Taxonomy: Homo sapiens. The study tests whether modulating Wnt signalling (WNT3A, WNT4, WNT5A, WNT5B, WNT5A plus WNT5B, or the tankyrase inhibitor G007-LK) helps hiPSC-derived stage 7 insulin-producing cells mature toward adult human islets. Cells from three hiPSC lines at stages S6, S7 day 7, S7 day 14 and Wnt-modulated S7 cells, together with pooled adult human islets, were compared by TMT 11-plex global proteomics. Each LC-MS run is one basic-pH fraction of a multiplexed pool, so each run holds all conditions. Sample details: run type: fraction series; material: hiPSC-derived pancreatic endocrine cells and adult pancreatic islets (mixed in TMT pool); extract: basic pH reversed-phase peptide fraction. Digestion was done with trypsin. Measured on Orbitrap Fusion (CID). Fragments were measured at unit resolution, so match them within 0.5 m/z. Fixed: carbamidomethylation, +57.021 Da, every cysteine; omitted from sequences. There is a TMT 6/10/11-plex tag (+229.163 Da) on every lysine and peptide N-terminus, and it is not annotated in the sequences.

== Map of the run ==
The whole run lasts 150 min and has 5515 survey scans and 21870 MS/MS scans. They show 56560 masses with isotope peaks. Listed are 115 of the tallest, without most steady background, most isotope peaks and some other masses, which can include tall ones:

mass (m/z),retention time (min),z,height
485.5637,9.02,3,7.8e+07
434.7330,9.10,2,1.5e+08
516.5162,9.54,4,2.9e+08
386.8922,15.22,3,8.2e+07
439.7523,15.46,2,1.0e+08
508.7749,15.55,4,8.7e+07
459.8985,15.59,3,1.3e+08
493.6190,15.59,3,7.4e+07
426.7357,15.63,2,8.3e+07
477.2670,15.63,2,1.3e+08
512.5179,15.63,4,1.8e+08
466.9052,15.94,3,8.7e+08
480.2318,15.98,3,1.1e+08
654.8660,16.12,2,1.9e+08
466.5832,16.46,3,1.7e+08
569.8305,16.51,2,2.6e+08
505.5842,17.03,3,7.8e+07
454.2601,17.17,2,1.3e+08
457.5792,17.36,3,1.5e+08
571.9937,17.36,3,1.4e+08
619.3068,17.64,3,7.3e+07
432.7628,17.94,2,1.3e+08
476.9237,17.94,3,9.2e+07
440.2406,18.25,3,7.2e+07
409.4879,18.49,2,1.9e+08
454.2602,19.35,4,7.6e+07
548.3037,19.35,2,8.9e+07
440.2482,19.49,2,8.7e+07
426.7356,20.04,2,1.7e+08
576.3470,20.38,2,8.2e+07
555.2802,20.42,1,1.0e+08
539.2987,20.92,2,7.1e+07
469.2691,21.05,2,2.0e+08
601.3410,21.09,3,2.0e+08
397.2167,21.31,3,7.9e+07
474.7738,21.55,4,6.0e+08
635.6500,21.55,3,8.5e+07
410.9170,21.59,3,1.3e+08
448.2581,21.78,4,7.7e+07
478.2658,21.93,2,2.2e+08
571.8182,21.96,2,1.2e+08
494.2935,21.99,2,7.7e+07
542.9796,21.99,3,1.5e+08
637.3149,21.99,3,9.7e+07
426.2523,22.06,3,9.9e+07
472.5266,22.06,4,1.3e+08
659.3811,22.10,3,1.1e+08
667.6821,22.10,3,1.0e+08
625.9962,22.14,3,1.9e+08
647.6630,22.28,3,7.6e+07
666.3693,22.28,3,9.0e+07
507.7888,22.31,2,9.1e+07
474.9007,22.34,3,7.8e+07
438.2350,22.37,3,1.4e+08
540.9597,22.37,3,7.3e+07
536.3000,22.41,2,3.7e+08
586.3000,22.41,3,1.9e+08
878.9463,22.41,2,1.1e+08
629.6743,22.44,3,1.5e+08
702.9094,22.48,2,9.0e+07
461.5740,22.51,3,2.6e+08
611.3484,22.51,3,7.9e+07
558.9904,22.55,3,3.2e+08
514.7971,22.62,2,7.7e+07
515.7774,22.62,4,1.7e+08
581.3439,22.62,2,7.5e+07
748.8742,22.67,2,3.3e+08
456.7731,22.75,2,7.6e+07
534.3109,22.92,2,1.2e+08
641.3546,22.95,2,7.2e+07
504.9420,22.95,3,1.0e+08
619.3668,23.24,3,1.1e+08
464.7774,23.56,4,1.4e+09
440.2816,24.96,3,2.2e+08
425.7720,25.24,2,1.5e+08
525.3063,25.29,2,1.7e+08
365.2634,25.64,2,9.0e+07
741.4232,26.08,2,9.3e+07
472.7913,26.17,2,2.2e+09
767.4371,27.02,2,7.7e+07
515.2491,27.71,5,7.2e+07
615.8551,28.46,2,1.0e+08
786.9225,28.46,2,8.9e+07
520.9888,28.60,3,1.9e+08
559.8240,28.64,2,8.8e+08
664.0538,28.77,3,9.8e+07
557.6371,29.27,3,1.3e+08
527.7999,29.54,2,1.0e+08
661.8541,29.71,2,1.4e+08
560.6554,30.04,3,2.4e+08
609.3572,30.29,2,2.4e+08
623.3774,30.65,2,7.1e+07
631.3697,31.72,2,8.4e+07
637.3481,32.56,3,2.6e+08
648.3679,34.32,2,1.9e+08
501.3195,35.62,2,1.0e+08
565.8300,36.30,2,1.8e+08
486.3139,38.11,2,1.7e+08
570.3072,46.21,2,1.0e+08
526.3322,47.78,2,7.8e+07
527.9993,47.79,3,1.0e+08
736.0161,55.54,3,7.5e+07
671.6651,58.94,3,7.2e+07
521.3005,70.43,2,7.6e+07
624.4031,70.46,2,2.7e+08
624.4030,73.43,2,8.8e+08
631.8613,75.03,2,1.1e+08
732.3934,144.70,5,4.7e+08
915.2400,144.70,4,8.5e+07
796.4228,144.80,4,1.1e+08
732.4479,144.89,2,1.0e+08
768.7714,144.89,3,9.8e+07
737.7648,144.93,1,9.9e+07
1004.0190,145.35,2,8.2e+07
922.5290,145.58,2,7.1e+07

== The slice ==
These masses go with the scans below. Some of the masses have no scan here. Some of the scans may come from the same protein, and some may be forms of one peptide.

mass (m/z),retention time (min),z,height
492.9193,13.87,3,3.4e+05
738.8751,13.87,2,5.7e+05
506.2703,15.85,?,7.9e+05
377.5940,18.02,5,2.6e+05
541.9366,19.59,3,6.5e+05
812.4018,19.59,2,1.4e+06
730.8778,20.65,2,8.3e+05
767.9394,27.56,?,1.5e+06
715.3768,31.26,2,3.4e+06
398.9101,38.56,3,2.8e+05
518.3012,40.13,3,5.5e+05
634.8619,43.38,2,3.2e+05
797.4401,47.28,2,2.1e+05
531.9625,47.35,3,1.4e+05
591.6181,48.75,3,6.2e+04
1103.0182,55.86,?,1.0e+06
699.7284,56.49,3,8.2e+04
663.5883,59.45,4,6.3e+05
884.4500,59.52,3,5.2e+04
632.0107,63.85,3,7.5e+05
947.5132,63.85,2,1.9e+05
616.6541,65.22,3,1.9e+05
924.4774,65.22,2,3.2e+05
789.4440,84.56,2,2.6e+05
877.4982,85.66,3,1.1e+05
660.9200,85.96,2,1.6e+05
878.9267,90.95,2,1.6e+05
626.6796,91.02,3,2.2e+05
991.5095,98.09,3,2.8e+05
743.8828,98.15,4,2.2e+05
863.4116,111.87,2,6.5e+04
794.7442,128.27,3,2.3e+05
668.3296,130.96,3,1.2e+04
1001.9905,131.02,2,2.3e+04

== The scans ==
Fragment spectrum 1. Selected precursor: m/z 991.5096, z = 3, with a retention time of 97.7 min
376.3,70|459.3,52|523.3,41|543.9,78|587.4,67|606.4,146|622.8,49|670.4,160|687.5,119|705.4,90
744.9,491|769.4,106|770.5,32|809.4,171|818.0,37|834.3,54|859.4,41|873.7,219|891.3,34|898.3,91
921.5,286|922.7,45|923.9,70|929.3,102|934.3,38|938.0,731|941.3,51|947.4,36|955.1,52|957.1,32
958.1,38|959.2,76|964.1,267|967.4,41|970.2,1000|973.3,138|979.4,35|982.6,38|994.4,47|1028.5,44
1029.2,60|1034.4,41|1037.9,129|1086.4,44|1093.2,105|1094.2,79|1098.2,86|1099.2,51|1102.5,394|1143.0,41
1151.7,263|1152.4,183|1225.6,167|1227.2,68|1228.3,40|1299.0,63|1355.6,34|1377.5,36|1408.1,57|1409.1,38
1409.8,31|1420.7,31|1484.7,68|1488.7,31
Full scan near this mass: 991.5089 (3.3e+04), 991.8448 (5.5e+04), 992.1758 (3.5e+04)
Best match: KQQNESAEDEQELSEVFM[+15.9949]K [almost certain]
Peak identities: {"y(2)": 523.3, "b(5)^2": 543.9, "b(1)": 587.4, "b(7)^2": 622.8, "y(3)": 670.4, "b(8)^2 or a(2)": 687.5, "b(9)^2": 744.9, "y(4)": 769.4, "y(4) M+1": 770.5, "b(10)^2": 809.4, "b(11)^2": 873.7, "y(5)": 898.3, "b(12)^2": 938.0, "y(6)-H2O": 967.4, "b(13)^2": 994.4, "b(14)^2": 1037.9, "b(5)": 1086.4, "y(7)": 1098.2, "y(7) M+1": 1099.2, "b(15)^2": 1102.5, "b(16)^2": 1152.4, "b(17)^2": 1225.6, "b(18)^2": 1299.0, "y(10)": 1484.7, "b(9)": 1488.7}

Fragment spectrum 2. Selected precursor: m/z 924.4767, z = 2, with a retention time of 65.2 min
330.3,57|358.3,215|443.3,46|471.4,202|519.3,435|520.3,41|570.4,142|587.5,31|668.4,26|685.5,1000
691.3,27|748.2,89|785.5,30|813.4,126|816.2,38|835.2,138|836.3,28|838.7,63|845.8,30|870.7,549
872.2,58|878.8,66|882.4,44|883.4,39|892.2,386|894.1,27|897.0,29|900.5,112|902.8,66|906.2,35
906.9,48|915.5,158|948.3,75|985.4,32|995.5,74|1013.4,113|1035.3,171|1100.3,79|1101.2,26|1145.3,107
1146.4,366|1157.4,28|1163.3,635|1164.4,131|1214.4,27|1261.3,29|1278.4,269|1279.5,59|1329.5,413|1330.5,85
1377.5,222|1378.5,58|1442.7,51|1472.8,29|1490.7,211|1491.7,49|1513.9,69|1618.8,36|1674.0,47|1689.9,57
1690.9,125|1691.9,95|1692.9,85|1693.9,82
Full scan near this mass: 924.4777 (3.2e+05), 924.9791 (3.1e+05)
Best match: QIVDQSLSGGDLACR [almost certain]
Peak identities: {"a(1)": 330.3, "b(1)": 358.3, "a(2)": 443.3, "b(2)": 471.4, "y(4)": 519.3, "y(4) M+1": 520.3, "b(3)": 570.4, "b(4)-NH3": 668.4, "b(4)": 685.5, "y(6)": 691.3, "y(7)": 748.2, "a(5)": 785.5, "b(5)": 813.4, "y(8)": 835.2, "y(8) M+1": 836.3, "b(6)-H2O": 882.4, "b(6)": 900.5, "prec-H2O^2": 915.5, "y(9)": 948.3, "b(7)-H2O": 995.5, "b(7)": 1013.4, "y(10)": 1035.3, "y(11)-NH3": 1146.4, "b(9)": 1157.4, "y(11)": 1163.3, "y(11) M+1": 1164.4, "b(10)": 1214.4, "y(12)-NH3": 1261.3, "y(12)": 1278.4, "y(12) M+1": 1279.5, "b(11)": 1329.5, "b(11) M+1": 1330.5, "y(13)": 1377.5, "y(13) M+1": 1378.5, "b(12)": 1442.7, "y(14)-H2O": 1472.8, "y(14)": 1490.7, "y(14) M+1": 1491.7, "b(13)": 1513.9, "b(14)": 1674.0}

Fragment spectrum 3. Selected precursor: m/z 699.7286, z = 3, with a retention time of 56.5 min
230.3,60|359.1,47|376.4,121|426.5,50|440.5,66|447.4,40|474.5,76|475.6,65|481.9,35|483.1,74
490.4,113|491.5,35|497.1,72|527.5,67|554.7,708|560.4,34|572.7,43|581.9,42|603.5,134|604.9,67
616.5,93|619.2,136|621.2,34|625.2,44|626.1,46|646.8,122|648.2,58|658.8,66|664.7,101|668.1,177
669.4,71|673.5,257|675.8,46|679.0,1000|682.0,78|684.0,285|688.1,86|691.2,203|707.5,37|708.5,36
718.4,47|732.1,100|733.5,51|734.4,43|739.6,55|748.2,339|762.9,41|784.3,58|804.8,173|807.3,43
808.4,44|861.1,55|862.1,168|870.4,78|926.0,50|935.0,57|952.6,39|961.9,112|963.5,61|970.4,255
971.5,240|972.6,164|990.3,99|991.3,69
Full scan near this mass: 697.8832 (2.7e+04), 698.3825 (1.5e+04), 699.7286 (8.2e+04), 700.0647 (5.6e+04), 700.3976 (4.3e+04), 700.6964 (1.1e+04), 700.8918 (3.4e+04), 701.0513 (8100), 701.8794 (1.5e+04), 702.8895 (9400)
Best match: EKYIDQ[+0.9840]EELNK [highly likely]
Peak identities: {"y(1)": 376.4, "y(2)": 490.4, "y(2) M+1": 491.5, "b(5)^2": 554.7, "y(3)": 603.5, "b(6)^2": 619.2, "y(9)^2": 691.2, "b(8)^2": 748.2, "b(9)^2": 804.8}

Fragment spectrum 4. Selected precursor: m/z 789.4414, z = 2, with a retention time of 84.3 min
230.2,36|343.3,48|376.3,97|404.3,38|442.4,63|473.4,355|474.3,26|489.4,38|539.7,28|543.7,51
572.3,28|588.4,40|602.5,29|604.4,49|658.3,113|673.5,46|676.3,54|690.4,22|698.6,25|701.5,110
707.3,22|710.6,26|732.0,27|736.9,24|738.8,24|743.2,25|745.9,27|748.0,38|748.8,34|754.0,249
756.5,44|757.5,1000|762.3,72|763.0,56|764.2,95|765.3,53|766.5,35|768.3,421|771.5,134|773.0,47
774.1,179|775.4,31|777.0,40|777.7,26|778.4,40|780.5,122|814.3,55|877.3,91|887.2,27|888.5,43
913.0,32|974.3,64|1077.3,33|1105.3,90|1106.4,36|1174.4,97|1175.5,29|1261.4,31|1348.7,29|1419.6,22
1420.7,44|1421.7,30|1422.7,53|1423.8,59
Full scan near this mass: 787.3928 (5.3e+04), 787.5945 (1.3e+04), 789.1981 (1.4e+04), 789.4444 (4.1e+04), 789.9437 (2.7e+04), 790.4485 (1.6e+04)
Best match: SSPSIICMPK [almost certain]
Peak identities: {"y(1)": 376.3, "y(2)": 473.4, "y(2) M+1": 474.3, "y(3)": 604.4, "b(5)": 701.5, "y(4)": 764.2, "y(4) M+1": 765.3, "prec-H2O^2": 780.5, "b(6)": 814.3, "y(5)": 877.3, "b(7)": 974.3, "b(8)": 1105.3, "b(8) M+1": 1106.4, "y(8)": 1174.4, "y(8) M+1": 1175.5, "y(9)": 1261.4}

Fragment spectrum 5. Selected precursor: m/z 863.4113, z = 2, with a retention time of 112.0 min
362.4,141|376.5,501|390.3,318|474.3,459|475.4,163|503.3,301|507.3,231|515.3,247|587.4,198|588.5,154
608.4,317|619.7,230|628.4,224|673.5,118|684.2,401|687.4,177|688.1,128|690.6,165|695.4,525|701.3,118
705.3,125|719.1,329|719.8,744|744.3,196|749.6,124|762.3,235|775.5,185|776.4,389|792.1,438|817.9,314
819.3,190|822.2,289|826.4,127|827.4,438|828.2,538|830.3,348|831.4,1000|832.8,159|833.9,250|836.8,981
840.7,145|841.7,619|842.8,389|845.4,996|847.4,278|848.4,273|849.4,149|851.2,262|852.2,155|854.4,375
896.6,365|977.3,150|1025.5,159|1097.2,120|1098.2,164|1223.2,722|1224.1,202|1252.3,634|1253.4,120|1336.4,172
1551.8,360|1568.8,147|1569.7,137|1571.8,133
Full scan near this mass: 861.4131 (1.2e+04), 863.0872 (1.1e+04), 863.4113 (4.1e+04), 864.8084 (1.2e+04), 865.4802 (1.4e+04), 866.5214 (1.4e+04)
Best match: CLPTEFCDALDR [almost certain]
Peak identities: {"a(1)": 362.4, "b(1)": 390.3, "y(4)": 474.3, "b(2)": 503.3, "a(4)": 673.5, "b(4)": 701.3, "y(6)": 749.6, "b(5)": 830.3, "prec-H2O^2": 854.4, "y(7)": 896.6, "b(6)": 977.3, "y(8)": 1025.5, "y(10)": 1223.2, "y(10) M+1": 1224.1, "y(11)": 1336.4, "b(11)": 1551.8}

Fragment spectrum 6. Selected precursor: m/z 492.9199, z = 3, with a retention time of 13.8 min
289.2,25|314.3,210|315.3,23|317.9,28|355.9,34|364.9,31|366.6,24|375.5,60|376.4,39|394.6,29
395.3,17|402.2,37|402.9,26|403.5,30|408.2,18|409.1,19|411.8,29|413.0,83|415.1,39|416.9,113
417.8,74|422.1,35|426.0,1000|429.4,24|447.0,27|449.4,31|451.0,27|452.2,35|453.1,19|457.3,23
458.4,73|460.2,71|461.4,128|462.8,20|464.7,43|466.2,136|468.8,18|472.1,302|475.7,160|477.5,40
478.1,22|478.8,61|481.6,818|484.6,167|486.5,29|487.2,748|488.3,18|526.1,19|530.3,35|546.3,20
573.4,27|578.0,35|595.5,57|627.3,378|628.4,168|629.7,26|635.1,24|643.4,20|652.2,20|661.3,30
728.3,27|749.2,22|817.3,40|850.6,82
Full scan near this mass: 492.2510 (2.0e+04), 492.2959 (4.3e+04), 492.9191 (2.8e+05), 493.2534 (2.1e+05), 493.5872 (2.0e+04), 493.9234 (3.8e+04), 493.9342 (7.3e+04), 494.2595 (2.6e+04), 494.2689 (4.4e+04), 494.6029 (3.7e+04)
Best match: GM[+15.9949]SNNTPQLNR [almost certain]
Peak identities: {"y(2)": 289.2, "y(5)^2": 314.3, "y(6)^2": 364.9, "y(3)": 402.2, "y(7)-H2O^2 or y(7)-NH3^2": 413.0, "b(6)-H2O^2": 416.9, "b(6)^2": 426.0, "y(8)^2": 478.8, "prec-H2O^3": 487.2, "y(4)": 530.3, "y(5)": 627.3, "y(5) M+1": 628.4, "y(6)": 728.3, "b(5)": 749.2, "b(6)": 850.6}

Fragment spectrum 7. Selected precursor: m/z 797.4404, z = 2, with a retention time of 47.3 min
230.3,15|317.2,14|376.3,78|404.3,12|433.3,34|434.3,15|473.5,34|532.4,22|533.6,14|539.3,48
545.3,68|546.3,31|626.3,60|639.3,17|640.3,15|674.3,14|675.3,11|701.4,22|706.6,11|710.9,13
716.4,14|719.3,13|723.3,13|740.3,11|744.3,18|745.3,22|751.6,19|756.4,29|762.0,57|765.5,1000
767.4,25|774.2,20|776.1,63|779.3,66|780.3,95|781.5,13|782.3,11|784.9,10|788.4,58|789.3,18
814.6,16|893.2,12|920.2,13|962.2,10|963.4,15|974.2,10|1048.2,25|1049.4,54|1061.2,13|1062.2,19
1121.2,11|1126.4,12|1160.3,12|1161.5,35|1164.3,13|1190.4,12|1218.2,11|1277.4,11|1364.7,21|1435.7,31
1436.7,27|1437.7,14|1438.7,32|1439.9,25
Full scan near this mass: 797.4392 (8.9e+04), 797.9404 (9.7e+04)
Best match: SSPSIICM[+15.9949]PK [highly likely]
Peak identities: {"b(5)": 701.4, "y(4)": 780.3, "y(4) M+1": 781.5, "prec-H2O^2": 788.4}

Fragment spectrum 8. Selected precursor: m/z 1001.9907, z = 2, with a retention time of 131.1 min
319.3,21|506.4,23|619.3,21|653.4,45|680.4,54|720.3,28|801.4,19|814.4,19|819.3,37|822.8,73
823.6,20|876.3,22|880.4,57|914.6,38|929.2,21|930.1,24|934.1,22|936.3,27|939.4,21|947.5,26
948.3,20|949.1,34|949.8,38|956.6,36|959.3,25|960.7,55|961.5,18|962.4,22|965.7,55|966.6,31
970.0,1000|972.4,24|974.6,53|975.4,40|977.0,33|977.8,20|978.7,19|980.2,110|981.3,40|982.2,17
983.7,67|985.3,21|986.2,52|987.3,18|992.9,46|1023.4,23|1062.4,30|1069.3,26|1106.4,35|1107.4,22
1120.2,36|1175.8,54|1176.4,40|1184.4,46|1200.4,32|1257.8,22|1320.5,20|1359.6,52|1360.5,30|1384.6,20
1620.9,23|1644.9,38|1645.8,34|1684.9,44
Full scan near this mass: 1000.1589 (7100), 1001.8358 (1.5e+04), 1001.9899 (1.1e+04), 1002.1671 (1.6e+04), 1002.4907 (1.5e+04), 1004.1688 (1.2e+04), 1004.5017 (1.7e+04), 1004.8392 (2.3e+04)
Best match: FEITVGM[+15.9949]PFSSGADGSR [highly likely]
Peak identities: {"b(3)": 619.3, "b(4)": 720.3, "b(5)-H2O": 801.4, "b(5)": 819.3, "b(6)": 876.3, "y(10)-H2O": 962.4, "y(10)": 980.2, "y(10) M+1": 981.3, "prec-H2O^2": 992.9, "b(7)": 1023.4, "y(12)": 1184.4, "y(14)": 1384.6}

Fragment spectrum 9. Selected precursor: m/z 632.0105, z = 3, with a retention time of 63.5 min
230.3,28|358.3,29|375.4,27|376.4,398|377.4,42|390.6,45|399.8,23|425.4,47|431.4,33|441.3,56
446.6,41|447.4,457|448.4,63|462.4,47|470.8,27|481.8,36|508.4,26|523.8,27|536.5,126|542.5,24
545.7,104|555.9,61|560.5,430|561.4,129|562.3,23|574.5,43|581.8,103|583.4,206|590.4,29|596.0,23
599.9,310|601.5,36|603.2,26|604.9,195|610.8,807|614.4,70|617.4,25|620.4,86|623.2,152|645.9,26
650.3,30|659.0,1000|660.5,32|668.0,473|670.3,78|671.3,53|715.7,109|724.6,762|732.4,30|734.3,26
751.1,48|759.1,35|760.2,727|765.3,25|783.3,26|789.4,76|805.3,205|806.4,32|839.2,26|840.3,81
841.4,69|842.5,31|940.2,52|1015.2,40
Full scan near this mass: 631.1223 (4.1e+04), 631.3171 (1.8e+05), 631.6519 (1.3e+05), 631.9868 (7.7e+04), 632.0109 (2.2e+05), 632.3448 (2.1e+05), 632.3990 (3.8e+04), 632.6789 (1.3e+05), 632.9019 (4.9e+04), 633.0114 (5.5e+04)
Best match: M[+15.9949]QDNAPLM[+15.9949]TALAK [almost certain]
Peak identities: {"y(1)-H2O": 358.3, "y(1)": 376.4, "y(1) M+1": 377.4, "y(2)": 447.4, "y(2) M+1": 448.4, "b(7)^2": 508.4, "y(8)-H2O^2": 536.5, "y(3)-H2O": 542.5, "y(8)^2": 545.7, "y(3)": 560.5, "y(3) M+1": 561.4, "b(8)^2": 581.8, "b(3)": 620.4, "b(10)-H2O^2": 659.0, "b(10)^2": 668.0, "b(11)^2": 724.6, "b(4)": 734.3, "b(12)^2": 760.2, "b(5)": 805.3, "b(5) M+1": 806.4}

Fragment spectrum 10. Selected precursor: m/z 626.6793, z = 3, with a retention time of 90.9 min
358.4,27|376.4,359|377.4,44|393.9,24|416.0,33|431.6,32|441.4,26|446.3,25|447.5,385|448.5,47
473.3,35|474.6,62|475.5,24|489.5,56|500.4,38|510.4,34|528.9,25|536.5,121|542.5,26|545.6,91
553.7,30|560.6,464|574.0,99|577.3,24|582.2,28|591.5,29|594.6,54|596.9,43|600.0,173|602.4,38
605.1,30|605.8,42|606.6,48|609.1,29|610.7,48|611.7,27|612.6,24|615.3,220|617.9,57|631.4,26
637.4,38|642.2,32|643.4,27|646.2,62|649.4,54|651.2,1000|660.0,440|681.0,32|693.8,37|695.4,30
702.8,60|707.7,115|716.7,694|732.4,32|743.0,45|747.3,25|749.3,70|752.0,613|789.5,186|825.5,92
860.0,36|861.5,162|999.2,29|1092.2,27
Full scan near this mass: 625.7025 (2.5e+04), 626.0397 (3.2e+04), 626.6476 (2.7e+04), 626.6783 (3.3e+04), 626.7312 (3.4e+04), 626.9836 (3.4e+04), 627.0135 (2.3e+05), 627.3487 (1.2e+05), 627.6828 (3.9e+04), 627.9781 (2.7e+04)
Compared with scan 9, the neutral mass is about 15.99 Da lighter. Recurring here: scan 9's y(1), y(2), y(3) and y(8)^2. Moved by the same mass, divided by the ion's charge: that scan's b(5) to 789.5, b(7)^2 to 500.4, b(8)^2 to 574.0, b(10)^2 to 660.0, b(11)^2 to 716.7.
Best match: MQDNAPLM[+15.9949]TALAK [almost certain]
Peak identities: {"y(1)-H2O": 358.4, "y(1)": 376.4, "y(1) M+1": 377.4, "y(2)": 447.5, "y(2) M+1": 448.5, "b(2)": 489.5, "b(7)^2": 500.4, "y(8)-H2O^2": 536.5, "y(8)^2": 545.6, "y(3)": 560.6, "b(8)^2": 574.0, "b(9)-H2O^2": 615.3, "b(10)-H2O^2": 651.2, "b(10)^2": 660.0, "b(11)-H2O^2": 707.7, "b(11)^2": 716.7, "b(12)^2": 752.0, "b(5)": 789.5}

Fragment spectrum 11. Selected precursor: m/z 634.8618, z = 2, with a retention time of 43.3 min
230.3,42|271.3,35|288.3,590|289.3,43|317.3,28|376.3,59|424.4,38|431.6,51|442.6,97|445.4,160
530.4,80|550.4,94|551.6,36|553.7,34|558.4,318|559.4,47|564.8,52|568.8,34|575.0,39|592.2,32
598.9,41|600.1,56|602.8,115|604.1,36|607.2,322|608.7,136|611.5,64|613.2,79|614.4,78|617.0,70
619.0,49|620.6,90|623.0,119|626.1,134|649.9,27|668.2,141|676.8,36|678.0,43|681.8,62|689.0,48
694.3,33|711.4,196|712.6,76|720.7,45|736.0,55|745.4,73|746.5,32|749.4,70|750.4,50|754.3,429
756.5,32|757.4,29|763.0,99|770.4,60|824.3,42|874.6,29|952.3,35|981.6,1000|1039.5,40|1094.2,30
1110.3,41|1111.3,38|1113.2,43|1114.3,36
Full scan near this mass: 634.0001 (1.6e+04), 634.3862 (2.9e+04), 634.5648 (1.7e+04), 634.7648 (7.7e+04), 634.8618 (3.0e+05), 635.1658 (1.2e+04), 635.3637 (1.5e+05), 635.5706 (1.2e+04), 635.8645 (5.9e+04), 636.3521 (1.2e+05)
Best match: SQLPGPGDLR [almost certain]
Peak identities: {"y(2)-NH3": 271.3, "y(2)": 288.3, "b(1)": 317.3, "b(2)": 445.4, "a(3)": 530.4, "b(3)": 558.4, "b(3) M+1": 559.4, "prec-H2O^2": 626.1, "y(7)": 711.4, "b(8)": 981.6}

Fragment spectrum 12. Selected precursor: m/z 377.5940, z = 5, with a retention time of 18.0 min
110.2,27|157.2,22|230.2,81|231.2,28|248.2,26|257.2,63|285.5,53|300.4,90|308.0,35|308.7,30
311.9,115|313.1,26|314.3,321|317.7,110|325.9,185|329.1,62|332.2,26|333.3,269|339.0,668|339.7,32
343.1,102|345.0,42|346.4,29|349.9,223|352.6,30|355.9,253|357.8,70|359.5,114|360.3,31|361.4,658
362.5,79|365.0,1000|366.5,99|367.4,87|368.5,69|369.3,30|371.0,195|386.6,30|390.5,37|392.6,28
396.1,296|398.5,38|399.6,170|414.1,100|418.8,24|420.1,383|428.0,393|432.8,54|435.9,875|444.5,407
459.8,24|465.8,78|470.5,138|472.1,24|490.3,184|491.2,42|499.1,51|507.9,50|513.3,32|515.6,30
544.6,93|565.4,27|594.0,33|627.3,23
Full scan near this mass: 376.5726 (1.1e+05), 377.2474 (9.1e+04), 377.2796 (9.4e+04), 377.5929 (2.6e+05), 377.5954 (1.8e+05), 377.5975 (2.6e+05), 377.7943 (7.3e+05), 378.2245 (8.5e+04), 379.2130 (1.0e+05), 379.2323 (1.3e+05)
Best match: IFHAGDCGM[+15.9949]HHK [almost certain]
Peak identities: {"imm H": 110.2, "b(3)^2": 314.3, "y(3)^2": 325.9, "y(6)^3": 339.0, "b(1)": 343.1, "b(4)^2": 349.9, "y(9)^3": 420.1, "y(5)^2": 428.0, "b(6)^2": 435.9, "b(2)": 490.3, "b(2) M+1": 491.2, "y(2)": 513.3, "b(8)^2": 544.6, "y(7)^2": 565.4, "b(3)": 627.3}

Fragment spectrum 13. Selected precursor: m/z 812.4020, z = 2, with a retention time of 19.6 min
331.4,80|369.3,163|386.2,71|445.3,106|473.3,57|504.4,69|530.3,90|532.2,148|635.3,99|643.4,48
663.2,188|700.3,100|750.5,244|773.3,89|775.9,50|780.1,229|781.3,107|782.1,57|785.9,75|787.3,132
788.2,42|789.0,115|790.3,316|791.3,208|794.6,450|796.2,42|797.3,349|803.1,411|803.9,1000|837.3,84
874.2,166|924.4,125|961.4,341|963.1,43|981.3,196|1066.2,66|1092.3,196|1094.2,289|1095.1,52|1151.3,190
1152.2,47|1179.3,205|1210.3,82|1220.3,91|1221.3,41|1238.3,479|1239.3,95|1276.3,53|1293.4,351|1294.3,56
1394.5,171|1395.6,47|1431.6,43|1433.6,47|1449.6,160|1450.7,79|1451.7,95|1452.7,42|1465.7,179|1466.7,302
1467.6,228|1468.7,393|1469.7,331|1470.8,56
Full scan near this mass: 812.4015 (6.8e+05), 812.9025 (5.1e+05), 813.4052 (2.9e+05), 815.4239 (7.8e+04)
Best match: TNSMSSSGLGSPNR [almost certain]
Peak identities: {"y(3)": 386.2, "b(2)": 445.3, "y(4)": 473.3, "y(5)": 530.3, "b(3)": 532.2, "a(4)": 635.3, "y(6)": 643.4, "b(4)": 663.2, "y(7)": 700.3, "y(8)": 787.3, "y(8) M+1": 788.2, "prec-H2O^2": 803.1, "b(6)": 837.3, "y(9)": 874.2, "b(7)": 924.4, "y(10)": 961.4, "b(8)-H2O": 963.1, "b(8)": 981.3, "y(11)": 1092.3, "b(9)": 1094.2, "b(9) M+1": 1095.1, "b(10)": 1151.3, "b(10) M+1": 1152.2, "y(12)": 1179.3, "b(11)-H2O": 1220.3, "b(11)": 1238.3, "b(11) M+1": 1239.3, "y(13)-NH3": 1276.3, "y(13)": 1293.4, "y(13) M+1": 1294.3, "b(13)-H2O": 1431.6, "b(13)": 1449.6, "b(13) M+1": 1450.7}

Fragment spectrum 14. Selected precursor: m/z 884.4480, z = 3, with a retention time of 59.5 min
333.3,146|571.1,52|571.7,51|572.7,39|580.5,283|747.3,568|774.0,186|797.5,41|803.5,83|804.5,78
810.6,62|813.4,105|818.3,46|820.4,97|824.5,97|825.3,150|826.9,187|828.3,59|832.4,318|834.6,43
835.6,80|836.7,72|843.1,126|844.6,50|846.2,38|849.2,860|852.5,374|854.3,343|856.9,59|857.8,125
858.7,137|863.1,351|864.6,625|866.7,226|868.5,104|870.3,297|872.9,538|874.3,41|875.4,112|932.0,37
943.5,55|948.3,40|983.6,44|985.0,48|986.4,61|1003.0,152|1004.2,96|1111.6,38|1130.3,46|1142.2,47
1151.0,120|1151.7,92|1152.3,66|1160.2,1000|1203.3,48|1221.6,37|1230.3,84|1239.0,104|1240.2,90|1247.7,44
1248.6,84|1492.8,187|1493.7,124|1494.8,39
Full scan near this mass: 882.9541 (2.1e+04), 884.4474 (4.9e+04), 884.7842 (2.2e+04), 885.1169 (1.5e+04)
Best match: FGTLGSRPGQFDRPAGVACDASR [highly likely]
Peak identities: {"y(3)": 333.3, "y(11)^2": 580.5, "b(12)^2": 747.3, "b(20)^3": 774.0, "y(8)-NH3": 818.3, "b(13)^2": 825.3, "b(22)^3": 826.9, "y(8)": 835.6, "y(16)^2": 852.5, "b(14)-H2O^2": 864.6, "y(10)-NH3": 986.4, "b(20)-H2O^2": 1151.0, "b(20)^2": 1160.2, "b(22)-H2O^2": 1230.3, "b(22)^2": 1239.0, "b(12)": 1492.8, "b(12) M+1": 1493.7}

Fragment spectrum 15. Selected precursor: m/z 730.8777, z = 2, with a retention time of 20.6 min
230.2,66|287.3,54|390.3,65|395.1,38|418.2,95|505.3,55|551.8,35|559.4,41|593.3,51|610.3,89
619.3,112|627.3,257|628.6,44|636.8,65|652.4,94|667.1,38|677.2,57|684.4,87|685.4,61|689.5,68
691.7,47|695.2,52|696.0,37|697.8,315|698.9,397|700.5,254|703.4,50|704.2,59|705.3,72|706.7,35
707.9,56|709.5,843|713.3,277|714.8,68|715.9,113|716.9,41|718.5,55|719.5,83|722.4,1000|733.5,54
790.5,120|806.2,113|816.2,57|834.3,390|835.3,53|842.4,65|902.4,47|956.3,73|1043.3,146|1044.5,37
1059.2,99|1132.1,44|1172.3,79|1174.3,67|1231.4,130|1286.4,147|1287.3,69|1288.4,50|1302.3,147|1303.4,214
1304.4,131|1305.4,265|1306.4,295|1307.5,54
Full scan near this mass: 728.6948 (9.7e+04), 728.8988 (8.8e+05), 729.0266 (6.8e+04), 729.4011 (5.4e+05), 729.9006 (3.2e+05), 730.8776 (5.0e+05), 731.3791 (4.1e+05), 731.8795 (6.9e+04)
Best match: GMSNNTPQLNR [almost certain]
Peak identities: {"b(1)": 287.3, "a(2)": 390.3, "b(2)": 418.2, "b(3)": 505.3, "y(5)-NH3": 610.3, "b(4)": 619.3, "y(5)": 627.3, "a(6)": 806.2, "b(6)-H2O": 816.2, "b(6)": 834.3, "b(6) M+1": 835.3, "y(7)": 842.4, "y(8)": 956.3, "y(9)": 1043.3, "b(8)": 1059.2, "b(9)": 1172.3, "b(10)": 1286.4, "b(10) M+1": 1287.3}

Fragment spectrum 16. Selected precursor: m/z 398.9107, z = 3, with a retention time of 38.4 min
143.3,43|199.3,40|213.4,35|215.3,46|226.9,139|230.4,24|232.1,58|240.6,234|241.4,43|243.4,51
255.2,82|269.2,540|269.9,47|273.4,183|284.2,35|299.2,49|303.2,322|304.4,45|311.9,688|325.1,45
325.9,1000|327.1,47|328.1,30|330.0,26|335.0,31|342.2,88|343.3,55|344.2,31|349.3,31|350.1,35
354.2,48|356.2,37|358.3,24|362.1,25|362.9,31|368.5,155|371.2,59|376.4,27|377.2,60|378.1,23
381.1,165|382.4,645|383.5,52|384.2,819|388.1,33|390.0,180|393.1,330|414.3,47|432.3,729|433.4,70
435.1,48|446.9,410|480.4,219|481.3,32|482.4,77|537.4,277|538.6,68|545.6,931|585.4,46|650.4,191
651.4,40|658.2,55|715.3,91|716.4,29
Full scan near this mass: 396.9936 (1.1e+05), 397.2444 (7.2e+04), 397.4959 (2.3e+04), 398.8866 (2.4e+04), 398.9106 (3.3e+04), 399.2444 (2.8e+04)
Best match: IHGLLEAGR [almost certain]
Peak identities: {"y(2)": 232.1, "b(2)^2": 240.6, "b(3)^2": 269.2, "y(5)^2": 273.4, "y(3)": 303.2, "b(4)^2": 325.9, "b(5)^2": 382.4, "prec-H2O^3": 393.1, "y(4)": 432.3, "y(4) M+1": 433.4, "b(6)^2": 446.9, "b(2)": 480.4, "b(2) M+1": 481.3, "b(3)": 537.4, "y(5)": 545.6, "b(4)": 650.4, "b(4) M+1": 651.4, "y(7)": 715.3, "y(7) M+1": 716.4}

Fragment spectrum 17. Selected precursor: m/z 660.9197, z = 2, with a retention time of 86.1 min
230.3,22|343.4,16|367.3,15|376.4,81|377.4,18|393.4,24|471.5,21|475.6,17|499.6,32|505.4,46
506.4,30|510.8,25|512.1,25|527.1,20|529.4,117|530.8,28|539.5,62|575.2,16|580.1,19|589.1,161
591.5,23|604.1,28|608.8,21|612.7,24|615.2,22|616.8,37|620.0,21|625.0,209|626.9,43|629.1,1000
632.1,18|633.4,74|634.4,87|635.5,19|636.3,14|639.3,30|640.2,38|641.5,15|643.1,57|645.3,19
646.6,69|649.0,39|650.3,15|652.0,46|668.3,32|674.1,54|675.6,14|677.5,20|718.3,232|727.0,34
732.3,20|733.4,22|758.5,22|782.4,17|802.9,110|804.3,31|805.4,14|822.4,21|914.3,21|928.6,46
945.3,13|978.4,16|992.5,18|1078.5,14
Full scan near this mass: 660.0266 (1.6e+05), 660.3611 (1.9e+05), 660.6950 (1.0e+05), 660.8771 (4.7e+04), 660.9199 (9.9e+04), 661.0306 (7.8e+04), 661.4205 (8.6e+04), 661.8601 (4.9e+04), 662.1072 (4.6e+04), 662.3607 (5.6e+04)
Best match: IGVM[+15.9949]SLVK [highly likely]
Peak identities: {"y(1)": 376.4, "y(1) M+1": 377.4, "a(3)": 471.5, "b(3)": 499.6, "b(4)": 646.6, "prec-H2O^2": 652.0, "b(5)": 733.4}

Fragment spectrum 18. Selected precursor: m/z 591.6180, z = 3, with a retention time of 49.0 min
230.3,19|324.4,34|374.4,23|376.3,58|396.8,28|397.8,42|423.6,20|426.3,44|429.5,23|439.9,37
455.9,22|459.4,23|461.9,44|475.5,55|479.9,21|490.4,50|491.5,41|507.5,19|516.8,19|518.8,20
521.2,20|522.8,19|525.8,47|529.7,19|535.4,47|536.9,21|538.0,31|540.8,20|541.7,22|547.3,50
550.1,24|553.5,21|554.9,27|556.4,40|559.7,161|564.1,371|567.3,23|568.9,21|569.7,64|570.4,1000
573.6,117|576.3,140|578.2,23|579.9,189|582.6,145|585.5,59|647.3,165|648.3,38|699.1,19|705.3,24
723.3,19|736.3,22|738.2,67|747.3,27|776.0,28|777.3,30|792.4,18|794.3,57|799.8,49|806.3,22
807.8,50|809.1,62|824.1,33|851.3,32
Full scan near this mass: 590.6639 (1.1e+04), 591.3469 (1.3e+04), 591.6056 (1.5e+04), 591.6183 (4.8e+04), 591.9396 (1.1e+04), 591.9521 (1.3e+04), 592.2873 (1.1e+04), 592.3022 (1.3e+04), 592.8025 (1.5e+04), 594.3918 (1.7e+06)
Best match: YESELQM[+15.9949]PDIM[+15.9949]R [almost certain]
Peak identities: {"b(7)^2": 564.1, "y(9)-H2O^2": 573.6, "y(9)^2": 582.6, "y(5)": 647.3, "y(5) M+1": 648.3, "b(4)": 738.2, "y(6)": 794.3, "b(5)": 851.3}

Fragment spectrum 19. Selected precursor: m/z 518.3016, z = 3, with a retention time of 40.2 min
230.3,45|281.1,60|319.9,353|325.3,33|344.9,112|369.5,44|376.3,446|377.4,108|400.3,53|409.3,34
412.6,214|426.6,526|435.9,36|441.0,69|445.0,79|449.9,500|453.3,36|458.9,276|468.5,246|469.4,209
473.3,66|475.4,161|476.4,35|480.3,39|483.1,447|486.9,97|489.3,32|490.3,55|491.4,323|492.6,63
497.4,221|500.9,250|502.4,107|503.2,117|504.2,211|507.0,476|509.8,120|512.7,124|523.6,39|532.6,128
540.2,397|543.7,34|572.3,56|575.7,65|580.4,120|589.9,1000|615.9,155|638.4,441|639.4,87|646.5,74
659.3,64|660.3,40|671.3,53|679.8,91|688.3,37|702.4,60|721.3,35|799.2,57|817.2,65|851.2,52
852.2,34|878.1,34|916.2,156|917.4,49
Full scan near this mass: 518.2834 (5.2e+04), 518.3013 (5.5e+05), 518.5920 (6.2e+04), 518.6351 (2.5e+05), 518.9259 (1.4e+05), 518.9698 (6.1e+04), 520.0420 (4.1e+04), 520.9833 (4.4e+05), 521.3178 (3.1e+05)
Best match: THYGYINVK [highly likely]
Peak identities: {"b(4)^2": 344.9, "y(1)": 376.3, "y(1) M+1": 377.4, "b(5)^2": 426.6, "b(2)": 468.5, "y(2)": 475.4, "y(2) M+1": 476.4, "b(6)^2": 483.1, "prec-H2O^3": 512.7, "b(7)^2": 540.2, "b(8)-H2O^2": 580.4, "b(4)": 688.3, "y(4)": 702.4}

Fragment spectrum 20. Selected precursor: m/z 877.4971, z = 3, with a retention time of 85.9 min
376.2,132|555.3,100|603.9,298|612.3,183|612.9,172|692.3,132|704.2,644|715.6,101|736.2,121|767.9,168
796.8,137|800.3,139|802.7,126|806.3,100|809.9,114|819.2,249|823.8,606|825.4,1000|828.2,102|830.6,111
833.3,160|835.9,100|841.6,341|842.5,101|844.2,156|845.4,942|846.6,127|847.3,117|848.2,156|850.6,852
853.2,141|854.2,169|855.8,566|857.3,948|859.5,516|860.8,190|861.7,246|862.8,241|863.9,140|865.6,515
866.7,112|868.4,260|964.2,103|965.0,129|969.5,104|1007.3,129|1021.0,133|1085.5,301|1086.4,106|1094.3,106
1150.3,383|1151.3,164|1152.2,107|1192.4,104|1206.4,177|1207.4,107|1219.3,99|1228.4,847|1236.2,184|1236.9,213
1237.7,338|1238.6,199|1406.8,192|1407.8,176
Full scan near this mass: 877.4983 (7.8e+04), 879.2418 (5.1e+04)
Best match: VILHLKEDQTEYLEERR with an M+1 precursor [almost certain]
Peak identities: {"b(3)": 555.3, "y(9)^2": 612.3, "b(8)^2": 704.2, "b(9)^2 or y(16)^3": 767.9, "y(6)": 865.6, "y(6) M+1": 866.7, "b(12)^2": 965.0, "y(13)^2": 969.5, "b(13)^2": 1021.0, "b(14)^2": 1085.5, "b(15)^2": 1150.3, "b(16)-H2O^2": 1219.3, "b(16)^2": 1228.4, "b(8)": 1406.8, "b(8) M+1": 1407.8}

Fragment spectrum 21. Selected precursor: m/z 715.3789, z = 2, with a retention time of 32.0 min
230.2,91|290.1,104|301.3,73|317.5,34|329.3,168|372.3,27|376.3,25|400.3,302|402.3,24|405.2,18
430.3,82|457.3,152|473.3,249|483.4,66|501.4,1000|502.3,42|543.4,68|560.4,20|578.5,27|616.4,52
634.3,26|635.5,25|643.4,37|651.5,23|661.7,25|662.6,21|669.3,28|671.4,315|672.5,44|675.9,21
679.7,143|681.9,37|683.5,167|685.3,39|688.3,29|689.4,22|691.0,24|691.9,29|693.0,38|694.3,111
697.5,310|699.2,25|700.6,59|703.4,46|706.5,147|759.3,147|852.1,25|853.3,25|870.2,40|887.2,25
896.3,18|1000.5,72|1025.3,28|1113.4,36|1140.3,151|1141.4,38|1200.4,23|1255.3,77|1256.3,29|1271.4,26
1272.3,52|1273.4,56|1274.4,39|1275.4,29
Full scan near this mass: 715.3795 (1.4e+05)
Best match: SLLQPQEDDR [almost certain]
Peak identities: {"y(2)": 290.1, "a(2)": 402.3, "y(3)": 405.2, "b(2)": 430.3, "b(3)": 543.4, "a(4)": 643.4, "b(4)": 671.4, "b(4) M+1": 672.5, "prec-H2O^2": 706.5, "y(6)": 759.3, "y(8)": 1000.5}

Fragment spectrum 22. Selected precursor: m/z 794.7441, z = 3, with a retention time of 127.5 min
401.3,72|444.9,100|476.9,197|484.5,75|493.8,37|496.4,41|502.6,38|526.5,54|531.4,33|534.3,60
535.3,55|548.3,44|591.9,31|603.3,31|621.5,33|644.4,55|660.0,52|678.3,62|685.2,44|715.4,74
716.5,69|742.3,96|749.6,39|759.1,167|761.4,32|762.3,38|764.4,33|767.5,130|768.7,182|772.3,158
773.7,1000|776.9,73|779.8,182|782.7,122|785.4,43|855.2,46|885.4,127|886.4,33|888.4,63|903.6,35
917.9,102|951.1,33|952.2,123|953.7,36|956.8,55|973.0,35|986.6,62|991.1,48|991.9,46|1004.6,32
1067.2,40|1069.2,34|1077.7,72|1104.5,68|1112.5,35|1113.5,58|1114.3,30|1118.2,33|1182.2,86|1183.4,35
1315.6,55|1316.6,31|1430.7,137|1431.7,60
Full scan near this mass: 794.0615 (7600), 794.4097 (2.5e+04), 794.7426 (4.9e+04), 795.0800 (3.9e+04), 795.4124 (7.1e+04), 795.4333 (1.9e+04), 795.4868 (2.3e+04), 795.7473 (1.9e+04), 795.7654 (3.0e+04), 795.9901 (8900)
Best match: TAELAGITTLDDPLGHM[+15.9949]PER [almost certain]
Peak identities: {"y(3)": 401.3, "y(8)^2": 476.9, "b(3)": 531.4, "y(4)": 548.3, "b(4)": 644.4, "y(5)": 685.2, "b(5)": 715.4, "y(6)": 742.3, "b(13)^2": 764.4, "b(6)": 772.3, "b(7)": 885.4, "b(7) M+1": 886.4, "y(8)": 952.2, "b(8)": 986.6, "y(18)^2": 991.1, "b(19)^2": 1104.5, "y(10)": 1182.2, "y(10) M+1": 1183.4, "b(12)": 1430.7, "b(12) M+1": 1431.7}

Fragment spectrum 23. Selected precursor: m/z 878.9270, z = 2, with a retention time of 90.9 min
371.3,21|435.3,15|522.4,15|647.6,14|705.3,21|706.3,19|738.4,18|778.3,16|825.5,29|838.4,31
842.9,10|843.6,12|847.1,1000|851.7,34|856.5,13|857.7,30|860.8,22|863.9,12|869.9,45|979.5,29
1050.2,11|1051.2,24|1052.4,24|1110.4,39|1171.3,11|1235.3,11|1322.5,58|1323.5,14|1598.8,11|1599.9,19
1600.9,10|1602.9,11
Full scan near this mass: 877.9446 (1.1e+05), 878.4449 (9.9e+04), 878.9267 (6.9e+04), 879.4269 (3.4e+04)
Best match: YESELQMPDIM[+15.9949]R [highly likely]
Peak identities: {"y(3)": 435.3, "b(4)": 738.4, "b(5)": 851.7, "prec-H2O^2": 869.9, "b(6)": 979.5, "b(7)": 1110.4, "b(9)": 1322.5, "b(9) M+1": 1323.5}

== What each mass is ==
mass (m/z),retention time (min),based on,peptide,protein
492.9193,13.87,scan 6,GM[+15.9949]SNNTPQLNR,CNOT2
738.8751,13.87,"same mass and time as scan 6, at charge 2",GM[+15.9949]SNNTPQLNR,CNOT2
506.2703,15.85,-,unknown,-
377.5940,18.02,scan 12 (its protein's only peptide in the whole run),IFHAGDCGM[+15.9949]HHK,MGAT2 (rests on one peptide)
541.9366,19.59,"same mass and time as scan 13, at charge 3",TNSMSSSGLGSPNR,CNOT2
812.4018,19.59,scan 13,TNSMSSSGLGSPNR,CNOT2
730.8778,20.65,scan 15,GMSNNTPQLNR,CNOT2
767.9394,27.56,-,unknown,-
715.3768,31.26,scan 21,SLLQPQEDDR,TRIM71
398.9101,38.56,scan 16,IHGLLEAGR,SPTBN2
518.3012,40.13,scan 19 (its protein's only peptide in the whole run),THYGYINVK,ST6GALNAC3 (rests on one peptide)
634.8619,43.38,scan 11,SQLPGPGDLR,RUFY1
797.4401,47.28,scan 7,SSPSIICM[+15.9949]PK,CNOT2
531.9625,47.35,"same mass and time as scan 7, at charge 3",SSPSIICM[+15.9949]PK,CNOT2
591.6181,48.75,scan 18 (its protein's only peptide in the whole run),YESELQM[+15.9949]PDIM[+15.9949]R,NAA30 (rests on one peptide)
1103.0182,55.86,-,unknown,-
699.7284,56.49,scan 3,EKYIDQ[+0.9840]EELNK,HSP90AA1 (or a close relative)
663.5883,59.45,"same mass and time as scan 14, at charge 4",FGTLGSRPGQFDRPAGVACDASR,TRIM71
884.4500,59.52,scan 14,FGTLGSRPGQFDRPAGVACDASR,TRIM71
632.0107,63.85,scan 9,M[+15.9949]QDNAPLM[+15.9949]TALAK,SRPRA
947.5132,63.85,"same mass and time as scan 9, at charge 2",M[+15.9949]QDNAPLM[+15.9949]TALAK,SRPRA
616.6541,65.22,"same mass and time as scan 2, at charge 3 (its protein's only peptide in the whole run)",QIVDQSLSGGDLACR,BEND3 (rests on one peptide)
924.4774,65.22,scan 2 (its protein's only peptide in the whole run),QIVDQSLSGGDLACR,BEND3 (rests on one peptide)
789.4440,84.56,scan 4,SSPSIICMPK,CNOT2
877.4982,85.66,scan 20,VILHLKEDQTEYLEERR with an M+1 precursor,HSP90AA1 (or a close relative)
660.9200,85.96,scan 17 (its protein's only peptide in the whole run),IGVM[+15.9949]SLVK,CHD3 (rests on one peptide)
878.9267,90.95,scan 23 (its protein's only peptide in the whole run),YESELQMPDIM[+15.9949]R,NAA30 (rests on one peptide)
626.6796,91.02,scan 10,MQDNAPLM[+15.9949]TALAK,SRPRA
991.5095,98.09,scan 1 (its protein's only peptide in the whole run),KQQNESAEDEQELSEVFM[+15.9949]K,POLR2D (rests on one peptide)
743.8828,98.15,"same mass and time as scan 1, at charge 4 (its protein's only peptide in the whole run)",KQQNESAEDEQELSEVFM[+15.9949]K,POLR2D (rests on one peptide)
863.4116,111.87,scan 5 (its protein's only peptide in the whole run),CLPTEFCDALDR,CUL9 (rests on one peptide)
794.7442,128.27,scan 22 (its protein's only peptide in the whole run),TAELAGITTLDDPLGHM[+15.9949]PER,MYD88 (rests on one peptide)
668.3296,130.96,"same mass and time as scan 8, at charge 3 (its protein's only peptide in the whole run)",FEITVGM[+15.9949]PFSSGADGSR,WFS1 (rests on one peptide)
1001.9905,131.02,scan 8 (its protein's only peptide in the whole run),FEITVGM[+15.9949]PFSSGADGSR,WFS1 (rests on one peptide)

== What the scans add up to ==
- Scans 3 and 20: 2 peptides of Heat shock protein HSP 90-alpha (HSP90AA1, P07900). These scans cover residues 186-202 and 282-292 of its 732 residues. Each could also come from a close relative.
- Scans 4, 6, 7, 13 and 15: 3 peptides of CCR4-NOT transcription complex subunit 2 (CNOT2, Q9NZN8). These scans cover residues 88-98 and 155-178 of its 540 residues.
- Scans 14 and 21: 2 peptides of E3 ubiquitin-protein ligase TRIM71 (TRIM71, Q2Q1W2). These scans cover residues 449-458 and 643-665 of its 868 residues.